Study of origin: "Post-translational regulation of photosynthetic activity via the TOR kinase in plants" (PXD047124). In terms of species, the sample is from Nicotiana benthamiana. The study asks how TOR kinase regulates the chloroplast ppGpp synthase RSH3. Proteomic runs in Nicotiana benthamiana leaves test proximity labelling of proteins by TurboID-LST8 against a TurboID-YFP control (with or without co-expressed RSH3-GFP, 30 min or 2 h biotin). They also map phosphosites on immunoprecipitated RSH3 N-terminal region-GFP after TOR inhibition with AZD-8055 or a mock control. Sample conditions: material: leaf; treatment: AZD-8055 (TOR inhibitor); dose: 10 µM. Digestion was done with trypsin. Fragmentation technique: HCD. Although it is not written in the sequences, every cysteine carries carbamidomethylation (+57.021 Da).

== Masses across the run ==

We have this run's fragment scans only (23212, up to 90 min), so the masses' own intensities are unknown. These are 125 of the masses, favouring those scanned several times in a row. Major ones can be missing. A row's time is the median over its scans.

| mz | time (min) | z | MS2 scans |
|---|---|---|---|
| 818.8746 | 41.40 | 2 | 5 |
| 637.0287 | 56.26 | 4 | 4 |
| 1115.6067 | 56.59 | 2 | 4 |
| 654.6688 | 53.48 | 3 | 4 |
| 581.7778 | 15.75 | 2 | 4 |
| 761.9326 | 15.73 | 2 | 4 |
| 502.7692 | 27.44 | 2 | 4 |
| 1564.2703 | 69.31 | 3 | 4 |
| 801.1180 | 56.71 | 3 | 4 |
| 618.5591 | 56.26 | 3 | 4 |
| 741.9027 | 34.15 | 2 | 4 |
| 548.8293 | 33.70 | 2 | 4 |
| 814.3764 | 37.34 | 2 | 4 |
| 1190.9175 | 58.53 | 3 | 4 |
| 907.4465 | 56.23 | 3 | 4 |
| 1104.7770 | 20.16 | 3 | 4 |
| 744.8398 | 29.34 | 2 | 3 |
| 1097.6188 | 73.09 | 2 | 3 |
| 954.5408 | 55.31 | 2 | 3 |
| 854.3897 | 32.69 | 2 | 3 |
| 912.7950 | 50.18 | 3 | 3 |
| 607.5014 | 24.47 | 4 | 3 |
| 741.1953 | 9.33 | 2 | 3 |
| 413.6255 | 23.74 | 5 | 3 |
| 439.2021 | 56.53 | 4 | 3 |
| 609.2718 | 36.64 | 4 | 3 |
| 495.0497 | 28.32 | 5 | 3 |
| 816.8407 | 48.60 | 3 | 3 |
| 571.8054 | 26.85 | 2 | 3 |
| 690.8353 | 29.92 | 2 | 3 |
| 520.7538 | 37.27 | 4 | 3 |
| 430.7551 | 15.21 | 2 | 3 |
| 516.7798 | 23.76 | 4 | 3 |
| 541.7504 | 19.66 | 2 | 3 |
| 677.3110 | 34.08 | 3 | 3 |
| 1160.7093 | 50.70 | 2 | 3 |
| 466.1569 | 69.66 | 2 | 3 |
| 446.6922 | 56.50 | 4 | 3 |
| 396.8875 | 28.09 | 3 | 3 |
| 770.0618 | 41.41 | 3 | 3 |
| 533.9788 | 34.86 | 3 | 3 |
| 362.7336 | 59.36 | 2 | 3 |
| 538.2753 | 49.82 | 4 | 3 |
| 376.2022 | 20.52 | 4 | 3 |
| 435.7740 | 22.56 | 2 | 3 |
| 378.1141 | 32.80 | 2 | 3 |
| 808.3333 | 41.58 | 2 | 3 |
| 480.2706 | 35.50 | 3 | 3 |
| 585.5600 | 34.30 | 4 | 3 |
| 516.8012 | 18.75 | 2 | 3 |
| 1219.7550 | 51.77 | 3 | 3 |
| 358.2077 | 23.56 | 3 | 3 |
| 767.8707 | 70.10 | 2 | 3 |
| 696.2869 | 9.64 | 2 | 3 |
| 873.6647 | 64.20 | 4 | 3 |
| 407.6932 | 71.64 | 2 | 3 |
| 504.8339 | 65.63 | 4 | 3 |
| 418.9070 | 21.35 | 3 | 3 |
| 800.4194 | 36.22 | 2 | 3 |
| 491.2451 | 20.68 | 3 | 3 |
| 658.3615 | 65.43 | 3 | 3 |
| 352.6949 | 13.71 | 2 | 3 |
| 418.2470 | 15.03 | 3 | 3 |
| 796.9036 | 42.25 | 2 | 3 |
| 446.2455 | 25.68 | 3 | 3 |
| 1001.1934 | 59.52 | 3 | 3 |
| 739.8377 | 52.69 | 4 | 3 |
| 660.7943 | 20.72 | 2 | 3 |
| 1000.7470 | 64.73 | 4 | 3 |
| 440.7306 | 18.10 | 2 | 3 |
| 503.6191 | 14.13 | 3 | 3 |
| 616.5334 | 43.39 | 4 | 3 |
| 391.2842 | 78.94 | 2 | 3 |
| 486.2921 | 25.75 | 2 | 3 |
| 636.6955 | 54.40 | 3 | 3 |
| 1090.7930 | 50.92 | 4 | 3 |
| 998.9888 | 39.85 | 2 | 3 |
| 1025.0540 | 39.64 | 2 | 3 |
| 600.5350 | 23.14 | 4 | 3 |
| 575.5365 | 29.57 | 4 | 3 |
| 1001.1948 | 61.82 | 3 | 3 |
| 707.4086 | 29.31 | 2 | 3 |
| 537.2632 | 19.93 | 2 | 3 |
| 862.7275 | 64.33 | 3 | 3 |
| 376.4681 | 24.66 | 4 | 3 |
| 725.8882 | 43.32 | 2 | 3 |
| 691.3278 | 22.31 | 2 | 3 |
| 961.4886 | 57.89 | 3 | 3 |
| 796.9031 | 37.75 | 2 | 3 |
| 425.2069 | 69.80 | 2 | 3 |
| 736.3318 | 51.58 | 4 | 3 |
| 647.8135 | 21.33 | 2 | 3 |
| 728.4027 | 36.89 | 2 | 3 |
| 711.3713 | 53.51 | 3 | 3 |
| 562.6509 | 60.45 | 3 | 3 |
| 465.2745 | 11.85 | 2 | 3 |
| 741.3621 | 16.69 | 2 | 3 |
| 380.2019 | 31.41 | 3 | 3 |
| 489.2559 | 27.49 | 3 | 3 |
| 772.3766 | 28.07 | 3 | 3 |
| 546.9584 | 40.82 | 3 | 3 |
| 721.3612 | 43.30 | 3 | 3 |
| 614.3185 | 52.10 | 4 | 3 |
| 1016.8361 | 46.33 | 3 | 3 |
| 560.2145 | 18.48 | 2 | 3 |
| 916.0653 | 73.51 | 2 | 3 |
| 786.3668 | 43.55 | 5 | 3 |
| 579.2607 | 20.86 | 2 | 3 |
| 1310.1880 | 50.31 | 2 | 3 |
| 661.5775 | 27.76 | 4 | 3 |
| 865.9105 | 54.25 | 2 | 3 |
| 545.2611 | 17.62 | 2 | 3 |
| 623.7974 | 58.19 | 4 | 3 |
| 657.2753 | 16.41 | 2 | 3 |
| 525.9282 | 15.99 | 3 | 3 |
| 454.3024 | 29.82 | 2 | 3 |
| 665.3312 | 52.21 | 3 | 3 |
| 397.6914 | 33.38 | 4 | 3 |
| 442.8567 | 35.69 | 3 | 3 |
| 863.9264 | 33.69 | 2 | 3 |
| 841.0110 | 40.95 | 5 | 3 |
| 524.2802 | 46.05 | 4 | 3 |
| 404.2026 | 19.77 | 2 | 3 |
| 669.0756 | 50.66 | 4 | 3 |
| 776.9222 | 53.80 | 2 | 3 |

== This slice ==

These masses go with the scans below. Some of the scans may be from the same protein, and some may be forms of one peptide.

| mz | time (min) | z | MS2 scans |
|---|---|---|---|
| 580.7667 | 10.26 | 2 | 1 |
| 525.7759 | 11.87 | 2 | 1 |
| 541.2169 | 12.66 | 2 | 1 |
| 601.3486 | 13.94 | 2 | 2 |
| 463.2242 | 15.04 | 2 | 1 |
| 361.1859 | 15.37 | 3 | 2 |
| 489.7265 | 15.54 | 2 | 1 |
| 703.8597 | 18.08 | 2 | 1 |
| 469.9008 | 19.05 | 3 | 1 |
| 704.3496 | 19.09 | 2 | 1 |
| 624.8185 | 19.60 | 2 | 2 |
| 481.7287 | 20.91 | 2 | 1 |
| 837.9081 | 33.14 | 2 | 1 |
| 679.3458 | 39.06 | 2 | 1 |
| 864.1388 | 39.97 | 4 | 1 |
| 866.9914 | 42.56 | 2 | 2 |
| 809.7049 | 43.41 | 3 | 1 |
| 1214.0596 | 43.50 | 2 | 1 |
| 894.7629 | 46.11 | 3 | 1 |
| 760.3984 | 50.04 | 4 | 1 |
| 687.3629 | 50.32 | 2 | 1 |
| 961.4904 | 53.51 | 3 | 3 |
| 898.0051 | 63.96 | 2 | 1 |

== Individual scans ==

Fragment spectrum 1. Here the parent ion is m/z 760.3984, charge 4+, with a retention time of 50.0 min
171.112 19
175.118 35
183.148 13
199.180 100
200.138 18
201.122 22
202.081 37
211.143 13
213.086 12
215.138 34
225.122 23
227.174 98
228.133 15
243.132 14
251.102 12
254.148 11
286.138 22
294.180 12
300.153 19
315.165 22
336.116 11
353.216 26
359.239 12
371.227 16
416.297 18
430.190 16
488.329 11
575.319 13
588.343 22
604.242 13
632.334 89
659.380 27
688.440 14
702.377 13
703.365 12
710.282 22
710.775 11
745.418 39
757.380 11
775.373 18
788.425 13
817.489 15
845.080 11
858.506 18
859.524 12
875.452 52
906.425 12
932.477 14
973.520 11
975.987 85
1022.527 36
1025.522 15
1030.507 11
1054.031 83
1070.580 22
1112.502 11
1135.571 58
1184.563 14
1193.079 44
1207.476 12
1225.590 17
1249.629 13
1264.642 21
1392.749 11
Peptide call: LLISNLDYGVSNEDIKELFSEAGDIKR [almost certain]
Source protein: ALY protein (aly, Q68VB6, Nicotiana benthamiana)
Annotated peaks: 175.12 [y1], 199.18 [a2], 200.14 [y3-NH3²⁺], 201.12 [int(IS)], 202.08 [int(SN)], 215.14 [int(EL-CO)], 225.12 [int(EL-H2O)], 227.17 [b2], 228.13 [int(NL)], 243.13 [int(EL)], 286.14 [int(GDI)], 315.17 [int(ISN)], 336.12 [int(DYG)], 353.22 [int(IKE-H2O)], 371.23 [int(IKE)], 416.30 [y3], 430.19 [int(SNLD)], 588.34 [y5], 659.38 [y6], 757.38 [y20³⁺], 788.43 [y7], 875.45 [y8], 932.48 [y16²⁺], 975.99 [y17²⁺], 1022.53 [y9], 1025.52 [y18²⁺], 1054.03 [y19²⁺], 1070.58 [b10-H2O], 1135.57 [y20²⁺], 1184.56 [y21-NH3²⁺], 1193.08 [y21²⁺], 1249.63 [y22²⁺], 1264.64 [y11], 1392.75 [y12]

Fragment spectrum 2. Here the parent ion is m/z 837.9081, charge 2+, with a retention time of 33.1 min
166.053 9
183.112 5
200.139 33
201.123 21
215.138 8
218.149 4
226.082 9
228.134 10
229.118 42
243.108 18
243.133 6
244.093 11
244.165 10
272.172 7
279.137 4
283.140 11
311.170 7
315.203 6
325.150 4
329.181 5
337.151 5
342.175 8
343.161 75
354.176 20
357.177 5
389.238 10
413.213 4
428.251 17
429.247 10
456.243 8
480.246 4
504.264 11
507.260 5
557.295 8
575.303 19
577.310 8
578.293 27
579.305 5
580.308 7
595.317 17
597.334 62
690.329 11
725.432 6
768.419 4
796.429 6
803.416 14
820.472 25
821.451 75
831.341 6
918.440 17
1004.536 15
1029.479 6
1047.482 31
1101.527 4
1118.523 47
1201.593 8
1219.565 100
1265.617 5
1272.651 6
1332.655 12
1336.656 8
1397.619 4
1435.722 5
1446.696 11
Peptide call: VENITAEDLDADLEK [almost certain]
Source protein: ALY protein (aly, Q68VB6, Nicotiana benthamiana)
Annotated peaks: 200.14 [int(NI-CO)], 201.12 [a2], 215.14 [int(IT)], 226.08 [int(EN-H2O)], 228.13 [int(NI)], 229.12 [b2], 243.13 [int(LE)], 244.09 [int(EN)], 311.17 [int(NIT-H2O)], 325.15 [b3-H2O], 329.18 [int(NIT)], 343.16 [b3], 357.18 [int(ENI)], 389.24 [y3], 428.25 [a4], 456.24 [b4], 504.26 [y4], 557.30 [b5], 575.30 [y5], 690.33 [y6], 803.42 [y7], 918.44 [y8], 1029.48 [y9-H2O], 1047.48 [y9], 1118.52 [y10], 1219.57 [y11], 1332.66 [y12], 1446.70 [y13]

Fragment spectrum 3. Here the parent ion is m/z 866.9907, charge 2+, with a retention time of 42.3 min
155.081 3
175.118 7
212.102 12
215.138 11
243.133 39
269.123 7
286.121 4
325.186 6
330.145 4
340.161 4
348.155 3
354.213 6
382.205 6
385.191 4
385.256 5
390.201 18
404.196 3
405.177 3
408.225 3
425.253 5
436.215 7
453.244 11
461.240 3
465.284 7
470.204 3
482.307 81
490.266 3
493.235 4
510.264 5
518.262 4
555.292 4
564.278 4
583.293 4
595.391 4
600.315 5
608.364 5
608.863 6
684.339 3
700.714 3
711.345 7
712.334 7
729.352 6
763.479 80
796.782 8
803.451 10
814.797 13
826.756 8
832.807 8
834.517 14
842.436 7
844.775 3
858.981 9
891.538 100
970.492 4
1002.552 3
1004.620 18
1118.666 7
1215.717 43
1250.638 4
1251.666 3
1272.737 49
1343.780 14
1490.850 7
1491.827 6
Peptide call: IEFAGPNIGAPALPPIR [almost certain]
Source protein: a variant or close relative of ALY protein (aly, Q68VB6, Nicotiana benthamiana)
Annotated peaks: 155.08 [int(GP)], 175.12 [y1], 212.10 [int(PN)], 215.14 [a2], 243.13 [b2], 269.12 [int(GPN)], 325.19 [int(PNI)], 330.15 [int(EFA-H2O)], 340.16 [int(AGPN)], 348.16 [int(EFA)], 382.21 [int(GPNI)], 385.26 [y3], 390.20 [b3], 405.18 [int(EFAG)], 453.24 [int(PNIGA)], 461.24 [b4], 465.28 [y4-NH3], 482.31 [y4], 490.27 [a5], 518.26 [b5], 595.39 [y5], 608.36 [y12²⁺], 608.86 [y12²⁺ 13C], 711.35 [b7-H2O], 712.33 [b7-NH3], 729.35 [b7], 763.48 [y7], 834.52 [y8], 842.44 [b8], 891.54 [y9], 970.49 [b10], 1004.62 [y10], 1118.67 [y11], 1215.72 [y12], 1251.67 [b13], 1272.74 [y13], 1343.78 [y14], 1490.85 [y15]

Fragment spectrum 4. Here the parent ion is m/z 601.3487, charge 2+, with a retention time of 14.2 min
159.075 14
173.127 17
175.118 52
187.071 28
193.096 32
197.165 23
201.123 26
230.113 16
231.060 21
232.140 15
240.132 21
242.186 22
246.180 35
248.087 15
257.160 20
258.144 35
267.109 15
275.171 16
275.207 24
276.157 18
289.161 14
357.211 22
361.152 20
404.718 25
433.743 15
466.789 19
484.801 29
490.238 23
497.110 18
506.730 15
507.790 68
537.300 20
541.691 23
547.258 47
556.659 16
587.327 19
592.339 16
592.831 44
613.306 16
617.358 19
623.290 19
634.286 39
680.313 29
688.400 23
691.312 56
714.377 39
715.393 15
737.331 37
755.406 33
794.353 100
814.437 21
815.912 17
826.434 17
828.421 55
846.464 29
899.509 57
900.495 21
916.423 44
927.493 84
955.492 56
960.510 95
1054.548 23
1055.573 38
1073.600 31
Peptide call: KINSAATQLQK [almost certain]
Source protein: GDSL esterase/lipase APG (LOC104212426, A0A1U7V4T1, Nicotiana sylvestris)
Annotated peaks: 230.11 [int(SAA)], 242.19 [b2], 257.16 [y2-H2O], 258.14 [y2-NH3], 275.17 [y2], 537.30 [y10²⁺], 592.34 [prec-H2O²⁺], 592.83 [prec-NH3²⁺], 617.36 [y5], 688.40 [y6], 814.44 [b8], 846.46 [y8], 960.51 [y9], 1055.57 [b10], 1073.60 [y10]
Likely co-fragmented peptide: EGGYGGGGGYGGGR [z=2] - 175.12 [y1], 187.07 [b2], 232.14 [y2], 289.16 [y3], 623.29 [y7], 680.31 [y8], 737.33 [y9], 794.35 [y10]

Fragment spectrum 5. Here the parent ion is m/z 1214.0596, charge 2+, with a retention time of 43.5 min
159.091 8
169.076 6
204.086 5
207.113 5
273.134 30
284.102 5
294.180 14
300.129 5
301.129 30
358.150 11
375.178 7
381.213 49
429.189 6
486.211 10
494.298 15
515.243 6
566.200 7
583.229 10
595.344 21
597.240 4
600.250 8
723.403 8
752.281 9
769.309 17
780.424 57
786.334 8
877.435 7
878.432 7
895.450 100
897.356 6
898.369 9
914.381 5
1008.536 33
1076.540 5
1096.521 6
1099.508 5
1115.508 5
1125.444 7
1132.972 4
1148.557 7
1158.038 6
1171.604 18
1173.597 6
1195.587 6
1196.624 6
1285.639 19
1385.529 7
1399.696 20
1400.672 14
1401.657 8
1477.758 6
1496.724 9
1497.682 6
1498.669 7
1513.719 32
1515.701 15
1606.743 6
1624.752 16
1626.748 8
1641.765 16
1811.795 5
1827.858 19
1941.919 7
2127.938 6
Peptide call: NWGQNWQNNNYLN[Deamidated]GQTLSFK [almost certain]
Source protein: Expansin (LOC104240826, A0A1U7XSW7, Nicotiana sylvestris)
Annotated peaks: 159.09 [imm W], 273.13 [a2], 284.10 [b2-NH3], 294.18 [y2], 300.13 [int(GQN)], 301.13 [b2], 358.15 [b3], 381.21 [y3], 429.19 [int(QNW)], 486.21 [b4], 494.30 [y4], 583.23 [b5-NH3], 595.34 [y5], 600.25 [b5], 723.40 [y6], 769.31 [b6-NH3], 780.42 [y7], 786.33 [b6], 877.44 [y8-H2O], 878.43 [y8-NH3], 895.45 [y8], 897.36 [b7-NH3], 914.38 [b7], 1008.54 [y9], 1125.44 [b9-NH3], 1171.60 [y10], 1285.64 [y11], 1399.70 [y12], 1496.72 [y13-NH3], 1513.72 [y13], 1624.75 [y14-NH3], 1641.77 [y14], 1827.86 [y15], 1941.92 [y16]

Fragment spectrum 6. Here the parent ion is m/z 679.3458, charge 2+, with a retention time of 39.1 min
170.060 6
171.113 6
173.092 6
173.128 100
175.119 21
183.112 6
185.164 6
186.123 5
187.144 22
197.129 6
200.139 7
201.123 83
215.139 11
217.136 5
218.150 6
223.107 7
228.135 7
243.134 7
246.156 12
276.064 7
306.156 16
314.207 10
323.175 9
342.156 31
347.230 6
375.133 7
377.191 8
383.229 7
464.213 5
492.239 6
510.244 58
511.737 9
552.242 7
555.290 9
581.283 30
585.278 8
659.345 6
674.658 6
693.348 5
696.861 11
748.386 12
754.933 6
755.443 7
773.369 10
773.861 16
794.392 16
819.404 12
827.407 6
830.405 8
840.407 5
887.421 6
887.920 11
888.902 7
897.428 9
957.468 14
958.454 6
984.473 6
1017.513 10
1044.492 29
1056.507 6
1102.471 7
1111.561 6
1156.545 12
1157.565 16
Peptide call: SLISYNVAPAHW [almost certain]
Source protein: Expansin (LOC104240826, A0A1U7XSW7, Nicotiana sylvestris)
Annotated peaks: 171.11 [int(VA)], 173.13 [a2], 183.11 [b2-H2O], 201.12 [b2], 306.16 [int(PAH)], 314.21 [b3], 342.16 [y2], 377.19 [int(APAH)], 383.23 [b4-H2O], 464.21 [int(SYNV)], 492.24 [y4-H2O], 510.24 [y4], 581.28 [y5], 794.39 [y7], 957.47 [y8], 1044.49 [y9], 1157.57 [y10]

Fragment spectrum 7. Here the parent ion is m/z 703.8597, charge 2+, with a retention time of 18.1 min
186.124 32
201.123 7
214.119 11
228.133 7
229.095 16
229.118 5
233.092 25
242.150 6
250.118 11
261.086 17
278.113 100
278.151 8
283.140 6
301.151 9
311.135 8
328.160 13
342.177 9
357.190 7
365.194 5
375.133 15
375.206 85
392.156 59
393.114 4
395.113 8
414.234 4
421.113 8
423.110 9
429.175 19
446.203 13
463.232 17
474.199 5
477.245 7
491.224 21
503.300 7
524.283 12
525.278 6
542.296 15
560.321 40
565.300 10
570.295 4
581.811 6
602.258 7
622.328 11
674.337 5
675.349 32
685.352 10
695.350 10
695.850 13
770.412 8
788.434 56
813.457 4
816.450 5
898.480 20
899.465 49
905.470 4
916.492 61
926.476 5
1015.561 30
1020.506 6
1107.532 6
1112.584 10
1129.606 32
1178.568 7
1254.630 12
Peptide call: YNNVQLDGKPMK [almost certain]
Source protein: ALY protein (aly, Q68VB6, Nicotiana benthamiana)
Annotated peaks: 186.12 [int(GK)], 201.12 [int(LD-CO)], 214.12 [int(NV)], 228.13 [int(VQ)], 229.10 [int(NN)], 229.12 [int(LD)], 242.15 [int(QL)], 250.12 [a2], 261.09 [b2-NH3], 278.11 [b2], 278.15 [y2], 301.15 [int(DGK)], 328.16 [int(NNV)], 342.18 [int(NVQ)], 375.13 [b3-NH3], 375.21 [y3], 392.16 [b3], 414.23 [int(LDGK)], 463.23 [a4], 474.20 [b4-NH3], 491.22 [b4], 503.30 [y4], 560.32 [y5], 565.30 [y10²⁺], 602.26 [b5-NH3], 622.33 [y11²⁺], 675.35 [y6], 695.35 [prec-NH3²⁺], 695.85 [prec-NH3²⁺ 13C], 788.43 [y7], 898.48 [y8-H2O], 899.47 [y8-NH3], 916.49 [y8], 1015.56 [y9], 1112.58 [y10-NH3], 1129.61 [y10]

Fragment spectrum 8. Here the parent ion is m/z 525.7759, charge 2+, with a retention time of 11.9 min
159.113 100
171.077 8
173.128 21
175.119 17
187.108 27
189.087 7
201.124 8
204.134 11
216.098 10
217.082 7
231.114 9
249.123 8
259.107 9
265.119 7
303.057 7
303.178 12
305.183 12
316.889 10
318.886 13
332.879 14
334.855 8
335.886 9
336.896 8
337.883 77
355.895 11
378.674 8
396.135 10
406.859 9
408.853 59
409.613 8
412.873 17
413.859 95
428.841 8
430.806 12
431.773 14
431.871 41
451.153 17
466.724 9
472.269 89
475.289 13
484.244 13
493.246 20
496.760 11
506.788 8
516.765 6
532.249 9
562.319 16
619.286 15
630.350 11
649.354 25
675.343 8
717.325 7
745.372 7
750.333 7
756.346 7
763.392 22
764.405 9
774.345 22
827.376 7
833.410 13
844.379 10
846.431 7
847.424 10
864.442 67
Peptide call: SVTNSSGGTLK [almost certain]
Source protein: RNA-binding protein 5 isoform X1 (LOC104249568, A0A1U7YQR6, Nicotiana sylvestris)
Annotated peaks: 159.11 [a2], 187.11 [b2], 216.10 [int(GGT)], 475.29 [y5], 516.77 [prec-H2O²⁺], 562.32 [y6], 649.35 [y7], 745.37 [y8-H2O], 763.39 [y8], 846.43 [y9-H2O], 847.42 [y9-NH3], 864.44 [y9]

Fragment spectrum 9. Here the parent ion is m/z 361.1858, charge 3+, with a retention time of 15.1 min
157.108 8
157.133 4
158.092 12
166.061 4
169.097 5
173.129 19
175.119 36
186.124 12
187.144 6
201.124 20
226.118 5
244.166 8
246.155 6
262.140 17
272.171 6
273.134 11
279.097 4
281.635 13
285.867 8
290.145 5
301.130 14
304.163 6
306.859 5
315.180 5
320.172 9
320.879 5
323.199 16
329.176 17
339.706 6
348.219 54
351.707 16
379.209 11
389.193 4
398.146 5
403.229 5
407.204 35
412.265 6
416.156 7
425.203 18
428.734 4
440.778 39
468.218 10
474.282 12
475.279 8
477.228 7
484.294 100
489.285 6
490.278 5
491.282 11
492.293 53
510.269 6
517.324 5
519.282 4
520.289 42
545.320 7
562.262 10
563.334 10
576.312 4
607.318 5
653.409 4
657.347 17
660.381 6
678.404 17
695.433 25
Peptide call: RYSIHYDK [almost certain]
Source protein: ALY protein (aly, Q68VB6, Nicotiana benthamiana)
Annotated peaks: 262.14 [y2], 281.64 [y4²⁺], 320.17 [b2], 329.18 [b5²⁺], 379.21 [a3], 389.19 [b3-H2O], 407.20 [b3], 416.16 [int(HYD)], 425.20 [y3], 468.22 [b7²⁺], 492.29 [a4], 520.29 [b4], 562.26 [y4], 657.35 [b5]

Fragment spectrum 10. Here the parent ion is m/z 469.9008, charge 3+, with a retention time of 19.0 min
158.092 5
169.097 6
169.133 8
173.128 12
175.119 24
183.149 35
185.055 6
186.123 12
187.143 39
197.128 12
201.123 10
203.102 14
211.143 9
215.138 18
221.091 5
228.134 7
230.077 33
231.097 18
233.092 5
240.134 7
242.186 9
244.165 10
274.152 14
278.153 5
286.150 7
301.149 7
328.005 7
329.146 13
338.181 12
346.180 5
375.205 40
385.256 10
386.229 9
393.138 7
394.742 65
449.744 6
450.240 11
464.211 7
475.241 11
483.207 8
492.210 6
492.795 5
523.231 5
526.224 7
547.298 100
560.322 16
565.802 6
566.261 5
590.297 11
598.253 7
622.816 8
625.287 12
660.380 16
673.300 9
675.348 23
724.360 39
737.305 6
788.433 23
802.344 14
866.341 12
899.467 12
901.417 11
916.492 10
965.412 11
Against scan 7, this peptide measures about 0.98 Da heavier. Recurring here: scan 7's y2, y3, y5, y6, y7 and y8. Moved by the same mass, divided by the ion's charge: that scan's b3 to 393.14, b4 to 492.21, y10²⁺ to 565.80, y11²⁺ to 622.82.
Peptide call: YNN[Deamidated]VQLDGKPMK [about even]; alternatively YN[Deamidated]NVQLDGKPMK [about even]
The peaks do not settle the modification site.
Source protein: ALY protein (aly, Q68VB6, Nicotiana benthamiana)
Annotated peaks (best match): 278.15 [y2], 301.15 [int(DGK)], 329.15 [int(NN[Deamidated]V)], 338.18 [y6²⁺], 375.21 [y3], 393.14 [b3], 449.74 [y8-H2O²⁺], 450.24 [y8-NH3²⁺], 464.21 [a4], 492.21 [b4], 560.32 [y5], 565.80 [y10²⁺], 622.82 [y11²⁺], 675.35 [y6], 788.43 [y7], 899.47 [y8-NH3], 916.49 [y8]

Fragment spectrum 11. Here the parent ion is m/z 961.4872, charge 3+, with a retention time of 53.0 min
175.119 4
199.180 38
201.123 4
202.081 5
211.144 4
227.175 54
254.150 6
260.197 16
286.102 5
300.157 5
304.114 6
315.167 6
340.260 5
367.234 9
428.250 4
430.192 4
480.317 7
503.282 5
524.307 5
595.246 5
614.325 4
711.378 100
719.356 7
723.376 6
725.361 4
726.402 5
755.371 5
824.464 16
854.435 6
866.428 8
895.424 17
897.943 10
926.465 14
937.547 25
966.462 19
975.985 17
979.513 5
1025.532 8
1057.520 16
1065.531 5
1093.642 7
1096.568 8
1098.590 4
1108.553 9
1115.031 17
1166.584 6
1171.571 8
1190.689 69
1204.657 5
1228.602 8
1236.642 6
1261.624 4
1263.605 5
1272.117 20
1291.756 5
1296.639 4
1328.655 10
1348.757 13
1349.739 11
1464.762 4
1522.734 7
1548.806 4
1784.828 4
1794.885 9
Compared with scan 1, the neutral mass is about 156.12 Da lighter. Shared peaks include scan 1's b2. Moved by the same mass, divided by the ion's charge: scan 1's y12 to 1236.64 (y11 here), y17²⁺ to 897.94 (y16²⁺ here), y19²⁺ to 975.99 (y18²⁺ here), y20²⁺ to 1057.52 (y19²⁺ here), y21²⁺ to 1115.03 (y20²⁺ here).
Peptide call: LLISNLDYGVSNEDIKELFSEAGDIK [highly likely]
Source protein: ALY protein (aly, Q68VB6, Nicotiana benthamiana)
Annotated peaks: 199.18 [a2], 201.12 [int(IS)], 202.08 [int(SN)], 227.18 [b2], 260.20 [y2], 315.17 [int(ISN)], 340.26 [b3], 428.25 [int(LISN)], 430.19 [int(SNLD)], 503.28 [y5], 524.31 [b5-NH3], 614.33 [y6-H2O], 719.36 [y7], 854.44 [y15²⁺], 866.43 [y8], 897.94 [y16²⁺], 975.99 [y18²⁺], 979.51 [y9], 1057.52 [y19²⁺], 1108.55 [y10], 1115.03 [y20²⁺], 1171.57 [y21²⁺], 1228.60 [y22²⁺], 1236.64 [y11], 1263.61 [y23-NH3²⁺], 1272.12 [y23²⁺], 1328.66 [y24²⁺], 1349.74 [y12], 1464.76 [y13], 1794.89 [y16]

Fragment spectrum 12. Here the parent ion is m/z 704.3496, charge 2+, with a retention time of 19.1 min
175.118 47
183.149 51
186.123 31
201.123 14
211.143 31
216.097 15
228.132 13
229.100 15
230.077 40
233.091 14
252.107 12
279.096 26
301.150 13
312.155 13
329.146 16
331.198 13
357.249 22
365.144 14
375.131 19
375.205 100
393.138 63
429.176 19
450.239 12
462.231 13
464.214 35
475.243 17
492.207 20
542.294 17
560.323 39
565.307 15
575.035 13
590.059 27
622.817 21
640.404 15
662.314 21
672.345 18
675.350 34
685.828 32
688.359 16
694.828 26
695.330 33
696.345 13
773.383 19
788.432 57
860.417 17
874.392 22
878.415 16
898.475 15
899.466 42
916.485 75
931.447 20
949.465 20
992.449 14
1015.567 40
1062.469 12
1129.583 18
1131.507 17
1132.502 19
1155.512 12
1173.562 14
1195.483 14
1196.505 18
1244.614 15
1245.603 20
Relative to scan 7, this peptide measures about 0.98 Da heavier. Recurring here: that scan's y3, y5, y6, y7, y8, y9, y10 and y10²⁺. Moved by the same mass, divided by the ion's charge: that scan's b2 to 279.10, b3 to 393.14, b4 to 492.21, y11²⁺ to 622.82.
Peptide call: YN[Deamidated]NVQLDGKPMK [almost certain]
Source protein: ALY protein (aly, Q68VB6, Nicotiana benthamiana)
Annotated peaks: 186.12 [int(GK)], 228.13 [int(VQ)], 229.10 [int(PM)], 230.08 [int(N[Deamidated]N)], 279.10 [b2], 301.15 [int(DGK)], 329.15 [int(N[Deamidated]NV)], 365.14 [a3], 375.13 [b3-H2O], 375.21 [y3], 393.14 [b3], 450.24 [y8-NH3²⁺], 464.21 [a4], 492.21 [b4], 560.32 [y5], 565.31 [y10²⁺], 622.82 [y11²⁺], 675.35 [y6], 788.43 [y7], 898.48 [y8-H2O], 899.47 [y8-NH3], 916.49 [y8], 1015.57 [y9], 1129.58 [y10], 1244.61 [y11]

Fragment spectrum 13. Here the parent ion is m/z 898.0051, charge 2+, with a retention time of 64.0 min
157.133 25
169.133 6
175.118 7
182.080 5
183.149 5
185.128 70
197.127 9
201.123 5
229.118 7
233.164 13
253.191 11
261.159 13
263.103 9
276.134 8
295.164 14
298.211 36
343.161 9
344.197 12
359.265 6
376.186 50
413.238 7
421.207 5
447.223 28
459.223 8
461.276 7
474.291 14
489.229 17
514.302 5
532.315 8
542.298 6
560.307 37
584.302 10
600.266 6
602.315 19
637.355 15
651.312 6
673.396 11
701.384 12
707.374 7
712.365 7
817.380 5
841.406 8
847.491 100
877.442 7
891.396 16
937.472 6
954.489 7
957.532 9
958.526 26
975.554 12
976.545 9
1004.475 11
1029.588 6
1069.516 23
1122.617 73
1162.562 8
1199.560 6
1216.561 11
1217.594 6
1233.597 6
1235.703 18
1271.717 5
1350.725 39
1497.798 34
Peptide call: IAIFDIFQPLYDLVK [almost certain]
Source protein: GDSL esterase/lipase APG (LOC104212426, A0A1U7V4T1, Nicotiana sylvestris)
Annotated peaks: 157.13 [a2], 185.13 [b2], 201.12 [int(DI-CO)], 229.12 [int(DI)], 233.16 [int(IF-CO)], 261.16 [int(IF)], 263.10 [int(FD)], 276.13 [int(FQ)], 298.21 [b3], 359.27 [y3], 376.19 [int(IFD)], 447.22 [int(AIFD)], 474.29 [y4], 532.32 [a5], 542.30 [b5-H2O], 560.31 [b5], 602.32 [int(PLYDL)], 637.36 [y5], 673.40 [b6], 701.38 [int(PLYDLV)], 847.49 [y7], 957.53 [y8-H2O], 958.53 [y8-NH3], 975.55 [y8], 1122.62 [y9], 1235.70 [y10], 1350.73 [y11], 1497.80 [y12]

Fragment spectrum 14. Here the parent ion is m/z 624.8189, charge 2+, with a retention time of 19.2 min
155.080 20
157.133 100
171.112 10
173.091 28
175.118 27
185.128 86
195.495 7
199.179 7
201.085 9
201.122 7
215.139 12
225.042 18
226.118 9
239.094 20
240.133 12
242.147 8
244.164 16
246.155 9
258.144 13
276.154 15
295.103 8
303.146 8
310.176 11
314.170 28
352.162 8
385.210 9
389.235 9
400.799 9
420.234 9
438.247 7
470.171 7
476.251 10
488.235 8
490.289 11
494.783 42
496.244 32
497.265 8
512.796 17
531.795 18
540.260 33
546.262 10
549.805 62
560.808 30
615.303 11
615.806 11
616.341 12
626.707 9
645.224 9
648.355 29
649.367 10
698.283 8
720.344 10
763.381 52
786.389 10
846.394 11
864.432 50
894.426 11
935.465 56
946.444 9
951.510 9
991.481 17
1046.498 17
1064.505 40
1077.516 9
Peptide call: ALEATN[Deamidated]GTTLEK [almost certain]
Source protein: RNA-binding protein 5 isoform X1 (LOC104249568, A0A1U7YQR6, Nicotiana sylvestris)
Annotated peaks: 155.08 [int(AT-H2O)], 157.13 [a2], 173.09 [int(AT)], 185.13 [b2], 201.09 [int(EA)], 215.14 [int(TL)], 258.14 [y2-H2O], 276.15 [y2], 314.17 [b3], 385.21 [b4], 389.24 [y3], 490.29 [y4], 648.36 [y6], 763.38 [y7], 864.43 [y8], 935.47 [y9], 1046.50 [y10-H2O], 1064.51 [y10]

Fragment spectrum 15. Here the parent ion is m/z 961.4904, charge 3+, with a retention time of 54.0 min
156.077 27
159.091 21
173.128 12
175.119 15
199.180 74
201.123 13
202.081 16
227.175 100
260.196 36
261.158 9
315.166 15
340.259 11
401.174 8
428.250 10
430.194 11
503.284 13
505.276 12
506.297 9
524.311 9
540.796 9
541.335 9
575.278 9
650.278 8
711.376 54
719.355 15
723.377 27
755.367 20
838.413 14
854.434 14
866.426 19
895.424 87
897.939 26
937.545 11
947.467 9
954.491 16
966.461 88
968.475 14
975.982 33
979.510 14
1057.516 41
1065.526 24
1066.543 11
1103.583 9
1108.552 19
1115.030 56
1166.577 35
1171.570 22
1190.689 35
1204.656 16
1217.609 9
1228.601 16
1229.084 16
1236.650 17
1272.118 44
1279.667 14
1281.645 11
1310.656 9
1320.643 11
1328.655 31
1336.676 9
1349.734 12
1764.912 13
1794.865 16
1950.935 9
The same precursor as scan 11. The peaks in common include that scan's y16²⁺, y18²⁺, y19²⁺, y20²⁺, y21²⁺, y22²⁺, y23²⁺ and y24²⁺.
Peptide call: LLISNLDYGVSNEDIKELFSEAGDIK [almost certain]
Source protein: ALY protein (aly, Q68VB6, Nicotiana benthamiana)
Annotated peaks: 173.13 [int(IS-CO)], 199.18 [a2], 201.12 [int(IS)], 202.08 [int(SN)], 227.18 [b2], 260.20 [y2], 261.16 [int(LF)], 315.17 [int(ISN)], 340.26 [b3], 428.25 [int(LISN)], 430.19 [int(SNLD)], 503.28 [y5], 524.31 [b5-NH3], 541.34 [b5], 719.36 [y7], 854.43 [y15²⁺], 866.43 [y8], 897.94 [y16²⁺], 947.47 [y17²⁺], 975.98 [y18²⁺], 979.51 [y9], 1057.52 [y19²⁺], 1108.55 [y10], 1115.03 [y20²⁺], 1171.57 [y21²⁺], 1217.61 [b22-NH3²⁺], 1228.60 [y22²⁺], 1236.65 [y11], 1272.12 [y23²⁺], 1328.66 [y24²⁺], 1349.73 [y12], 1794.87 [y16], 1950.94 [y18]

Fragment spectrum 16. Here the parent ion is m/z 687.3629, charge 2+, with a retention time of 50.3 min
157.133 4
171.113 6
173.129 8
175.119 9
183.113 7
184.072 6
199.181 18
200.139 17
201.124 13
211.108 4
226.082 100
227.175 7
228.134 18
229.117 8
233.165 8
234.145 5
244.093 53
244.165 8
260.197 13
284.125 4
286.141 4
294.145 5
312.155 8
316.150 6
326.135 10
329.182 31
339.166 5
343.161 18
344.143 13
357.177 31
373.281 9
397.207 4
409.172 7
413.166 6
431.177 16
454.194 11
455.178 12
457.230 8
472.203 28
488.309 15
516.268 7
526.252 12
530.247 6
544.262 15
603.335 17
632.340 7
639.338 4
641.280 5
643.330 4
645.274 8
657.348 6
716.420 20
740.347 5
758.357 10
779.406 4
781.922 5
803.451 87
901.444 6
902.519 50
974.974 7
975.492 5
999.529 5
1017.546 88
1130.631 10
Peptide call: [Acetyl]-SNLDVSLDDLIK [almost certain]
Source protein: ALY protein (aly, Q68VB6, Nicotiana benthamiana)
Annotated peaks: 173.13 [int(SL-CO)], 183.11 [int(SL-H2O)], 199.18 [int(LI-CO)], 200.14 [int(NL-CO)], 201.12 [int(SL)], 226.08 [b2-H2O], 227.18 [int(LI)], 228.13 [int(NL)], 229.12 [int(LD)], 244.09 [b2], 260.20 [y2], 316.15 [int(SLD)], 329.18 [a3], 339.17 [b3-H2O], 343.16 [int(NLD)], 344.14 [int(LDD)], 357.18 [b3], 373.28 [y3], 431.18 [int(SLDD)], 454.19 [b4-H2O], 455.18 [b4-NH3], 457.23 [int(LDDL)], 472.20 [b4], 488.31 [y4], 603.34 [y5], 641.28 [b6-NH3], 716.42 [y6], 803.45 [y7], 902.52 [y8], 999.53 [y9-H2O], 1017.55 [y9], 1130.63 [y10]

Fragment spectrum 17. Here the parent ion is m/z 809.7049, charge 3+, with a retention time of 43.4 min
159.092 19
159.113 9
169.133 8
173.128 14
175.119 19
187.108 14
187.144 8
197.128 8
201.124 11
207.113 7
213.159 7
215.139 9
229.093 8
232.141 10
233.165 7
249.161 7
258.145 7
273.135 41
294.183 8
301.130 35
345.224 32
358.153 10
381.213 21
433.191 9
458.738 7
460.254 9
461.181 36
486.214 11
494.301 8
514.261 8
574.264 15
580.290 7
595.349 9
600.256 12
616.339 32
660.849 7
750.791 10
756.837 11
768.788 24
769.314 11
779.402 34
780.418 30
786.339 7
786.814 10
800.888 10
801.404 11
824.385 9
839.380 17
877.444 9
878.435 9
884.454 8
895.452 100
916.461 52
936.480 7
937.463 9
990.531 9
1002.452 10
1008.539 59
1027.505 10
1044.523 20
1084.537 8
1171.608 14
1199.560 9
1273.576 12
The same neutral mass as scan 5, in a different charge state and at about the same time. Shared peaks include scan 5's y2, y3, y4, y5, y7, y8, y9 and y10.
Peptide call: NWGQNWQNNNYLN[Deamidated]GQTLSFK [almost certain]
Source protein: Expansin (LOC104240826, A0A1U7XSW7, Nicotiana sylvestris)
Annotated peaks: 159.09 [imm W], 173.13 [int(LS-CO)], 187.14 [int(TL-CO)], 197.13 [int(TL-H2O)], 201.12 [int(LS)], 215.14 [int(TL)], 229.09 [int(NN)], 273.14 [a2], 294.18 [y2], 301.13 [b2], 358.15 [b3], 381.21 [y3], 486.21 [b4], 494.30 [y4], 595.35 [y5], 600.26 [b5], 769.31 [b6-NH3], 780.42 [y7], 786.34 [b6], 877.44 [y8-H2O], 878.44 [y8-NH3], 895.45 [y8], 990.53 [y9-H2O], 1008.54 [y9], 1171.61 [y10]

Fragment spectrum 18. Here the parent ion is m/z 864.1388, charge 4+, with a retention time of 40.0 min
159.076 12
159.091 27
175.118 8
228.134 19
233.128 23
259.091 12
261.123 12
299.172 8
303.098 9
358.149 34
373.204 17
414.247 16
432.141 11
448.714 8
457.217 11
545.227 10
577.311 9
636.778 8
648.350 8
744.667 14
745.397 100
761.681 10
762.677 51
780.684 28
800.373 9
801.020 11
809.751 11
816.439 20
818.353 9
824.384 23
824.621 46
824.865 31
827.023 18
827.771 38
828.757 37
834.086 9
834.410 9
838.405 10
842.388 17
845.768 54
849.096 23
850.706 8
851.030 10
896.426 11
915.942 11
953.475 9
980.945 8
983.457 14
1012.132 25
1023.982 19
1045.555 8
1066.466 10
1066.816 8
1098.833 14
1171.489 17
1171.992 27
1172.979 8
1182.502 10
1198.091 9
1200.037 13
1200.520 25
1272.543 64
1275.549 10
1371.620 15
Peptide call: SAPYSSGPVHAPDSTWDHNM[Oxidation]FAEHAPAYPAAR [more likely than not]; alternatively SAPYSSGPVHAPESTWDHDMFAEHAPAYPAAR isolated at M+1 [less likely]
More than one peptide fits the precursor and some of the fragments.
Source protein: ALY protein (aly, Q68VB6, Nicotiana benthamiana), if the peptide is right
Annotated peaks (best match): 159.08 [b2], 159.09 [imm W], 175.12 [y1], 228.13 [a3], 373.20 [y7²⁺], 414.25 [y4], 577.31 [y5], 648.35 [y6], 745.40 [y7], 816.44 [y8], 824.62 [y30⁴⁺], 824.87 [y30⁴⁺ 13C], 842.39 [y31⁴⁺], 983.46 [b10], 1066.82 [y29³⁺], 1200.52 [y21²⁺]

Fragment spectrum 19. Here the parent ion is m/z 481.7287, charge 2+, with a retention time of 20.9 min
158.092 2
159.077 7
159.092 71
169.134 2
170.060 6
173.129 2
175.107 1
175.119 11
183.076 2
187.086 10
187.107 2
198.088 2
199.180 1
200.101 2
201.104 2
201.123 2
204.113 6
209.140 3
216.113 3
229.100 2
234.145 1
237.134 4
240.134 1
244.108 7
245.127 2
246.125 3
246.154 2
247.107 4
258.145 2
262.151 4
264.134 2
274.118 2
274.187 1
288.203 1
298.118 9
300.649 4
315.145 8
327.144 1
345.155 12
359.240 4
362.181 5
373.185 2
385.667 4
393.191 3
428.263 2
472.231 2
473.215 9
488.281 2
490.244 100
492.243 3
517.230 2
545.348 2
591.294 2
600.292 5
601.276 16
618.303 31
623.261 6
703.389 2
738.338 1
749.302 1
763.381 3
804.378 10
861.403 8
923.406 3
Peptide call: TGWQPMSR [almost certain]
Source protein: Expansin (LOC104240826, A0A1U7XSW7, Nicotiana sylvestris)
Annotated peaks: 158.09 [y1-NH3], 159.08 [b2], 159.09 [imm W], 175.12 [y1], 201.10 [int(PM-CO)], 216.11 [int(GW-CO)], 229.10 [int(PM)], 244.11 [int(GW)], 245.13 [y2-NH3], 262.15 [y2], 300.65 [y5-H2O²⁺], 315.15 [int(WQ)], 327.14 [b3-H2O], 345.16 [b3], 393.19 [y3], 472.23 [y4-H2O], 473.22 [b4], 490.24 [y4], 600.29 [y5-H2O], 601.28 [y5-NH3], 618.30 [y5], 804.38 [y6], 861.40 [y7]

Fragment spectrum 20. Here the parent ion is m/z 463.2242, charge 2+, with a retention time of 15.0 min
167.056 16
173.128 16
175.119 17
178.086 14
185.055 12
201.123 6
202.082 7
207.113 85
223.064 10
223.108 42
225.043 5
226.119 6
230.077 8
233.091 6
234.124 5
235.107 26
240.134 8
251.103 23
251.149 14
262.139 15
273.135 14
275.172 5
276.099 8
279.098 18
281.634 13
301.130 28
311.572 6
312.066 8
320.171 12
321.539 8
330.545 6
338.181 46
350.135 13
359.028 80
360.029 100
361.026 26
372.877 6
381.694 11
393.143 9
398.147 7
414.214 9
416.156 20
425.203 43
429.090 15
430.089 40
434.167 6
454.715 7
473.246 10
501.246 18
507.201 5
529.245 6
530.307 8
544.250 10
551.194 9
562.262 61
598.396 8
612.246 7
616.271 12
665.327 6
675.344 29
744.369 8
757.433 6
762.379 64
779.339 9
Against scan 9, the neutral mass is about 156.10 Da lighter. Recurring here: that scan's y2, y3, y4 and y4²⁺. Moved by the same mass: that scan's b3 to 251.10 (b2 here), b5 to 501.25 (b4 here).
Peptide call: YSIHYDK [almost certain]
Source protein: ALY protein (aly, Q68VB6, Nicotiana benthamiana)
Annotated peaks: 223.11 [a2], 233.09 [b2-H2O], 251.10 [b2], 262.14 [y2], 281.63 [y4²⁺], 338.18 [y5²⁺], 381.69 [y6²⁺], 414.21 [int(IHY)], 416.16 [int(HYD)], 425.20 [y3], 454.72 [prec-NH3²⁺], 501.25 [b4], 529.25 [int(IHYD)], 544.25 [y4-H2O], 562.26 [y4], 675.34 [y5], 744.37 [y6-H2O], 762.38 [y6], 779.34 [b6]

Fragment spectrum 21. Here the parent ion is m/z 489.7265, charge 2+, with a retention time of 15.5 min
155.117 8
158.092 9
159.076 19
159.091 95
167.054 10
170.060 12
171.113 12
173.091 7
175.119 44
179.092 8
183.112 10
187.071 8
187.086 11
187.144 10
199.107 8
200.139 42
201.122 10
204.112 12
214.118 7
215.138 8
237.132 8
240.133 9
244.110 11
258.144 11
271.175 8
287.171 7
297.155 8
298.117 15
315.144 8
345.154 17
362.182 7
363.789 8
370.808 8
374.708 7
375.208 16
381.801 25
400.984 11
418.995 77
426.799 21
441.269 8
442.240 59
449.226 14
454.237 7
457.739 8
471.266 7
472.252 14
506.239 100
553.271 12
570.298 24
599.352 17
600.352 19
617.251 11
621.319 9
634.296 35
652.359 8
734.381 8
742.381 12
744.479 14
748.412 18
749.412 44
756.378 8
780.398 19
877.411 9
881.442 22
Against scan 19, the neutral mass is about 16.00 Da heavier. Recurring here: that scan's b2, b3 and y1. Shifted by that mass: scan 19's y4 to 506.24, y5 to 634.30.
Peptide call: TGWQPM[Oxidation]SR [almost certain]
Source protein: Expansin (LOC104240826, A0A1U7XSW7, Nicotiana sylvestris)
Annotated peaks: 158.09 [y1-NH3], 159.08 [b2], 159.09 [imm W], 175.12 [y1], 345.15 [b3], 442.24 [y4-CH4SO], 506.24 [y4], 570.30 [y5-CH4SO], 634.30 [y5], 756.38 [y6-CH4SO]

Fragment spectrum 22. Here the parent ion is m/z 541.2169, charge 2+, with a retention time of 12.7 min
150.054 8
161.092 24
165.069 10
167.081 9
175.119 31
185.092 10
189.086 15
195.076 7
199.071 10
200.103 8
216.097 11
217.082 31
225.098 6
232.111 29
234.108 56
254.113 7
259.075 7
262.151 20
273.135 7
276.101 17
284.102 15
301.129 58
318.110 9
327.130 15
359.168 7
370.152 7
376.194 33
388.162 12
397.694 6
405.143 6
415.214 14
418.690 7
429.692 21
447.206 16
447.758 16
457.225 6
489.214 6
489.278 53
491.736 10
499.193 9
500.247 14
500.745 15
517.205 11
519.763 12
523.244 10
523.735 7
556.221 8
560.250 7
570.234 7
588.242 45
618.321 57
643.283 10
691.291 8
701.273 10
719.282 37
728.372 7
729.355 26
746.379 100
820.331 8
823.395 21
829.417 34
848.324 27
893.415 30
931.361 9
Peptide call: YHSEAMETN [almost certain]
Source protein: a variant or close relative of ALY protein (aly, Q68VB6, Nicotiana benthamiana)
Annotated peaks: 216.10 [y2-H2O], 217.08 [y2-NH3], 234.11 [y2], 273.14 [a2], 301.13 [b2], 370.15 [b3-H2O], 388.16 [b3], 499.19 [b4-H2O], 517.21 [b4], 560.25 [a5], 570.23 [b5-H2O], 588.24 [b5], 691.29 [a6], 701.27 [b6-H2O], 719.28 [b6], 820.33 [a7], 848.32 [b7], 931.36 [b8-H2O]
Likely co-fragmented peptide: STM[Oxidation]QELNSR [z=2] - 175.12 [y1], 189.09 [b2], 262.15 [y2], 376.19 [y3], 489.28 [y4], 618.32 [y5], 746.38 [y6], 893.42 [y7]

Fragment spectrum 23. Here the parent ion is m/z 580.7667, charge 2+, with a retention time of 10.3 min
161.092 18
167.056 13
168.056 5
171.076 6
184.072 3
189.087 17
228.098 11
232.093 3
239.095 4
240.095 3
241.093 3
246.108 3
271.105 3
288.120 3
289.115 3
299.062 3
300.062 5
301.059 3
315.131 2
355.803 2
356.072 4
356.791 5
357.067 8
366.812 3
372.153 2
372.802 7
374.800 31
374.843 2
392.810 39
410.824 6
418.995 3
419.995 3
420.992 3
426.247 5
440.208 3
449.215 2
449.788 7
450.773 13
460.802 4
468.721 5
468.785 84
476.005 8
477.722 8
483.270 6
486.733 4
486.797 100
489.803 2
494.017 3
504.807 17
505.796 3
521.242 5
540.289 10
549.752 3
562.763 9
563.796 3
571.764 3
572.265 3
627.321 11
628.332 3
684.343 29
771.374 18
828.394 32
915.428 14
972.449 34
Peptide call: TSGSGSGSGGPGPR [almost certain]
Source protein: a variant or close relative of ALY protein (aly, Q68VB6, Nicotiana benthamiana)
Annotated peaks: 161.09 [a2], 171.08 [b2-H2O], 189.09 [b2], 228.10 [b3-H2O], 232.09 [int(SGS)], 246.11 [b3], 289.12 [int(SGSG)], 315.13 [b4-H2O], 372.15 [b5-H2O], 426.25 [y4], 449.22 [y11-H2O²⁺], 477.72 [y12-H2O²⁺], 483.27 [y5], 486.73 [y12²⁺], 521.24 [y13-H2O²⁺], 540.29 [y6], 571.76 [prec-H2O²⁺], 572.27 [prec-H2O²⁺ 13C], 627.32 [y7], 684.34 [y8], 771.37 [y9], 828.39 [y10], 915.43 [y11], 972.45 [y12]

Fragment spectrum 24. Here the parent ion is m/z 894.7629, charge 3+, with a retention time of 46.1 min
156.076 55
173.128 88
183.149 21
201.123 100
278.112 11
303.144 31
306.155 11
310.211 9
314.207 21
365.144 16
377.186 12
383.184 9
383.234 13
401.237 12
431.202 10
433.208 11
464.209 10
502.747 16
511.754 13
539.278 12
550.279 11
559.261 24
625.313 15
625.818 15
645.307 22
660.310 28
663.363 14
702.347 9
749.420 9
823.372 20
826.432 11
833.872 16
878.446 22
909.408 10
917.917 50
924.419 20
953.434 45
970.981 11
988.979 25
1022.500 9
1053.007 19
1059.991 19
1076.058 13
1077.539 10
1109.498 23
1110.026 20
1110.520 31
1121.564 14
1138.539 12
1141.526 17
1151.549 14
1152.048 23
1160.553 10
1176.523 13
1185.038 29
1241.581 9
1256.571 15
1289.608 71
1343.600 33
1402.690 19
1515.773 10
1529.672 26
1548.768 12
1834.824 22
Relative to scan 6, the neutral mass is about 1324.59 Da heavier. The peaks in common include scan 6's b2 and b3. Shifted by that mass: that scan's y4 to 1834.82 (y16 here).
Peptide call: SLISYNVAPAHWSFGQTYTGAQFH [almost certain]
Source protein: Expansin (LOC104240826, A0A1U7XSW7, Nicotiana sylvestris)
Annotated peaks: 156.08 [y1], 173.13 [a2], 201.12 [b2], 278.11 [int(YN)], 303.14 [y2], 306.16 [int(PAH)], 314.21 [b3], 365.14 [int(SYN)], 401.24 [b4], 431.20 [y3], 559.26 [y5], 660.31 [y6], 823.37 [y7], 833.87 [y14²⁺], 909.41 [y16-NH3²⁺], 917.92 [y16²⁺], 924.42 [y8], 953.43 [y17²⁺], 1059.99 [y19²⁺], 1109.50 [y10], 1141.53 [y20²⁺], 1176.52 [y21-NH3²⁺], 1185.04 [y21²⁺], 1241.58 [y22²⁺], 1256.57 [y11], 1289.61 [y23-NH3²⁺], 1343.60 [y12], 1529.67 [y13], 1834.82 [y16]

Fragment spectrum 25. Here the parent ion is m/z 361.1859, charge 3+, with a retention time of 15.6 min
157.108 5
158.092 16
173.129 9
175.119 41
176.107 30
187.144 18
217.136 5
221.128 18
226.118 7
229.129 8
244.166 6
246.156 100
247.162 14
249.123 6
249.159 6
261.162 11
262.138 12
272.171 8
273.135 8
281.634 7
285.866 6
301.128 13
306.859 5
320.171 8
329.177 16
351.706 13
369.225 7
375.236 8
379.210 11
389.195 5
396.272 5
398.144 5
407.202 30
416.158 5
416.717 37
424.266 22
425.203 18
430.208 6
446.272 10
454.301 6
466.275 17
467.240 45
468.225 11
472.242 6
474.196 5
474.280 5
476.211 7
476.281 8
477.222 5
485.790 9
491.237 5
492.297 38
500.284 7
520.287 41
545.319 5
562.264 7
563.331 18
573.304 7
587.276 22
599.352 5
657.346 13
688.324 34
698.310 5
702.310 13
The same precursor as scan 9. The peaks in common include scan 9's b4, b5, b5²⁺, b7²⁺, y2, y3, y4 and y4²⁺.
Peptide call: RYSIHYDK [almost certain]
Source protein: ALY protein (aly, Q68VB6, Nicotiana benthamiana)
Annotated peaks: 262.14 [y2], 281.63 [y4²⁺], 320.17 [b2], 329.18 [b5²⁺], 379.21 [a3], 389.20 [b3-H2O], 407.20 [b3], 425.20 [y3], 468.23 [b7²⁺], 520.29 [b4], 562.26 [y4], 657.35 [b5]

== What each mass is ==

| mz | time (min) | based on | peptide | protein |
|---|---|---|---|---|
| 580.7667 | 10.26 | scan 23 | TSGSGSGSGGPGPR | a variant or close relative of aly |
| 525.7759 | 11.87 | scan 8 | SVTNSSGGTLK | RNA-binding protein 5 isoform X1 (A0A1U7YQR6) |
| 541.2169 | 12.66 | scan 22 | YHSEAMETN | a variant or close relative of aly |
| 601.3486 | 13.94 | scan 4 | KINSAATQLQK | GDSL esterase/lipase APG (A0A1U7V4T1) |
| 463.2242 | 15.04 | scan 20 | YSIHYDK | aly |
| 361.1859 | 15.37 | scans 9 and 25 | RYSIHYDK | aly |
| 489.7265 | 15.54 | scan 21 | TGWQPM[Oxidation]SR | Expansin (A0A1U7XSW7) |
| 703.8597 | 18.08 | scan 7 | YNNVQLDGKPMK | aly |
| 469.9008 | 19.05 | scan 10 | YNN[Deamidated]VQLDGKPMK (site uncertain) | aly |
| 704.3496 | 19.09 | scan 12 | YN[Deamidated]NVQLDGKPMK | aly |
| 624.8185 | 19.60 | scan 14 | ALEATN[Deamidated]GTTLEK | RNA-binding protein 5 isoform X1 (A0A1U7YQR6) |
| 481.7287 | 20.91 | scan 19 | TGWQPMSR | Expansin (A0A1U7XSW7) |
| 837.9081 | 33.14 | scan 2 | VENITAEDLDADLEK | aly |
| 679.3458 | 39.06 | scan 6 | SLISYNVAPAHW | Expansin (A0A1U7XSW7) |
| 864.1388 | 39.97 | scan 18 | SAPYSSGPVHAPDSTWDHNM[Oxidation]FAEHAPAYPAAR (uncertain) | aly, if the peptide is right |
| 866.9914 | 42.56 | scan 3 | IEFAGPNIGAPALPPIR | a variant or close relative of aly |
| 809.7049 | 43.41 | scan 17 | NWGQNWQNNNYLN[Deamidated]GQTLSFK | Expansin (A0A1U7XSW7) |
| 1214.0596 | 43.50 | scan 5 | NWGQNWQNNNYLN[Deamidated]GQTLSFK | Expansin (A0A1U7XSW7) |
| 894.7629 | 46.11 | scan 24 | SLISYNVAPAHWSFGQTYTGAQFH | Expansin (A0A1U7XSW7) |
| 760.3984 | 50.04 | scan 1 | LLISNLDYGVSNEDIKELFSEAGDIKR | aly |
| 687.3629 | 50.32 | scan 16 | [Acetyl]-SNLDVSLDDLIK | aly |
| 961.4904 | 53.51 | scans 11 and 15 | LLISNLDYGVSNEDIKELFSEAGDIK | aly |
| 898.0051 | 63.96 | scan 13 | IAIFDIFQPLYDLVK | GDSL esterase/lipase APG (A0A1U7V4T1) |

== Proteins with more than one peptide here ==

- Scans 1, 2, 3, 7, 9, 10, 11, 12, 15, 16, 20, 22, 23 and 25: 10 peptides of ALY protein (aly, Q68VB6, Nicotiana benthamiana) or of its close relatives. Scan 18 may belong here too.
- Scans 4 and 13: 2 peptides of GDSL esterase/lipase APG (LOC104212426, A0A1U7V4T1, Nicotiana sylvestris). These scans cover residues 253-263 and 270-284 of its 354 residues.
- Scans 5, 6, 17, 19, 21 and 24: 4 peptides of Expansin (LOC104240826, A0A1U7XSW7, Nicotiana sylvestris). These scans cover residues 191-218 and 226-249 of its 249 residues.
- Scans 8 and 14: 2 peptides of RNA-binding protein 5 isoform X1 (LOC104249568, A0A1U7YQR6, Nicotiana sylvestris). These scans cover residues 500-511 and 798-808 of its 1047 residues.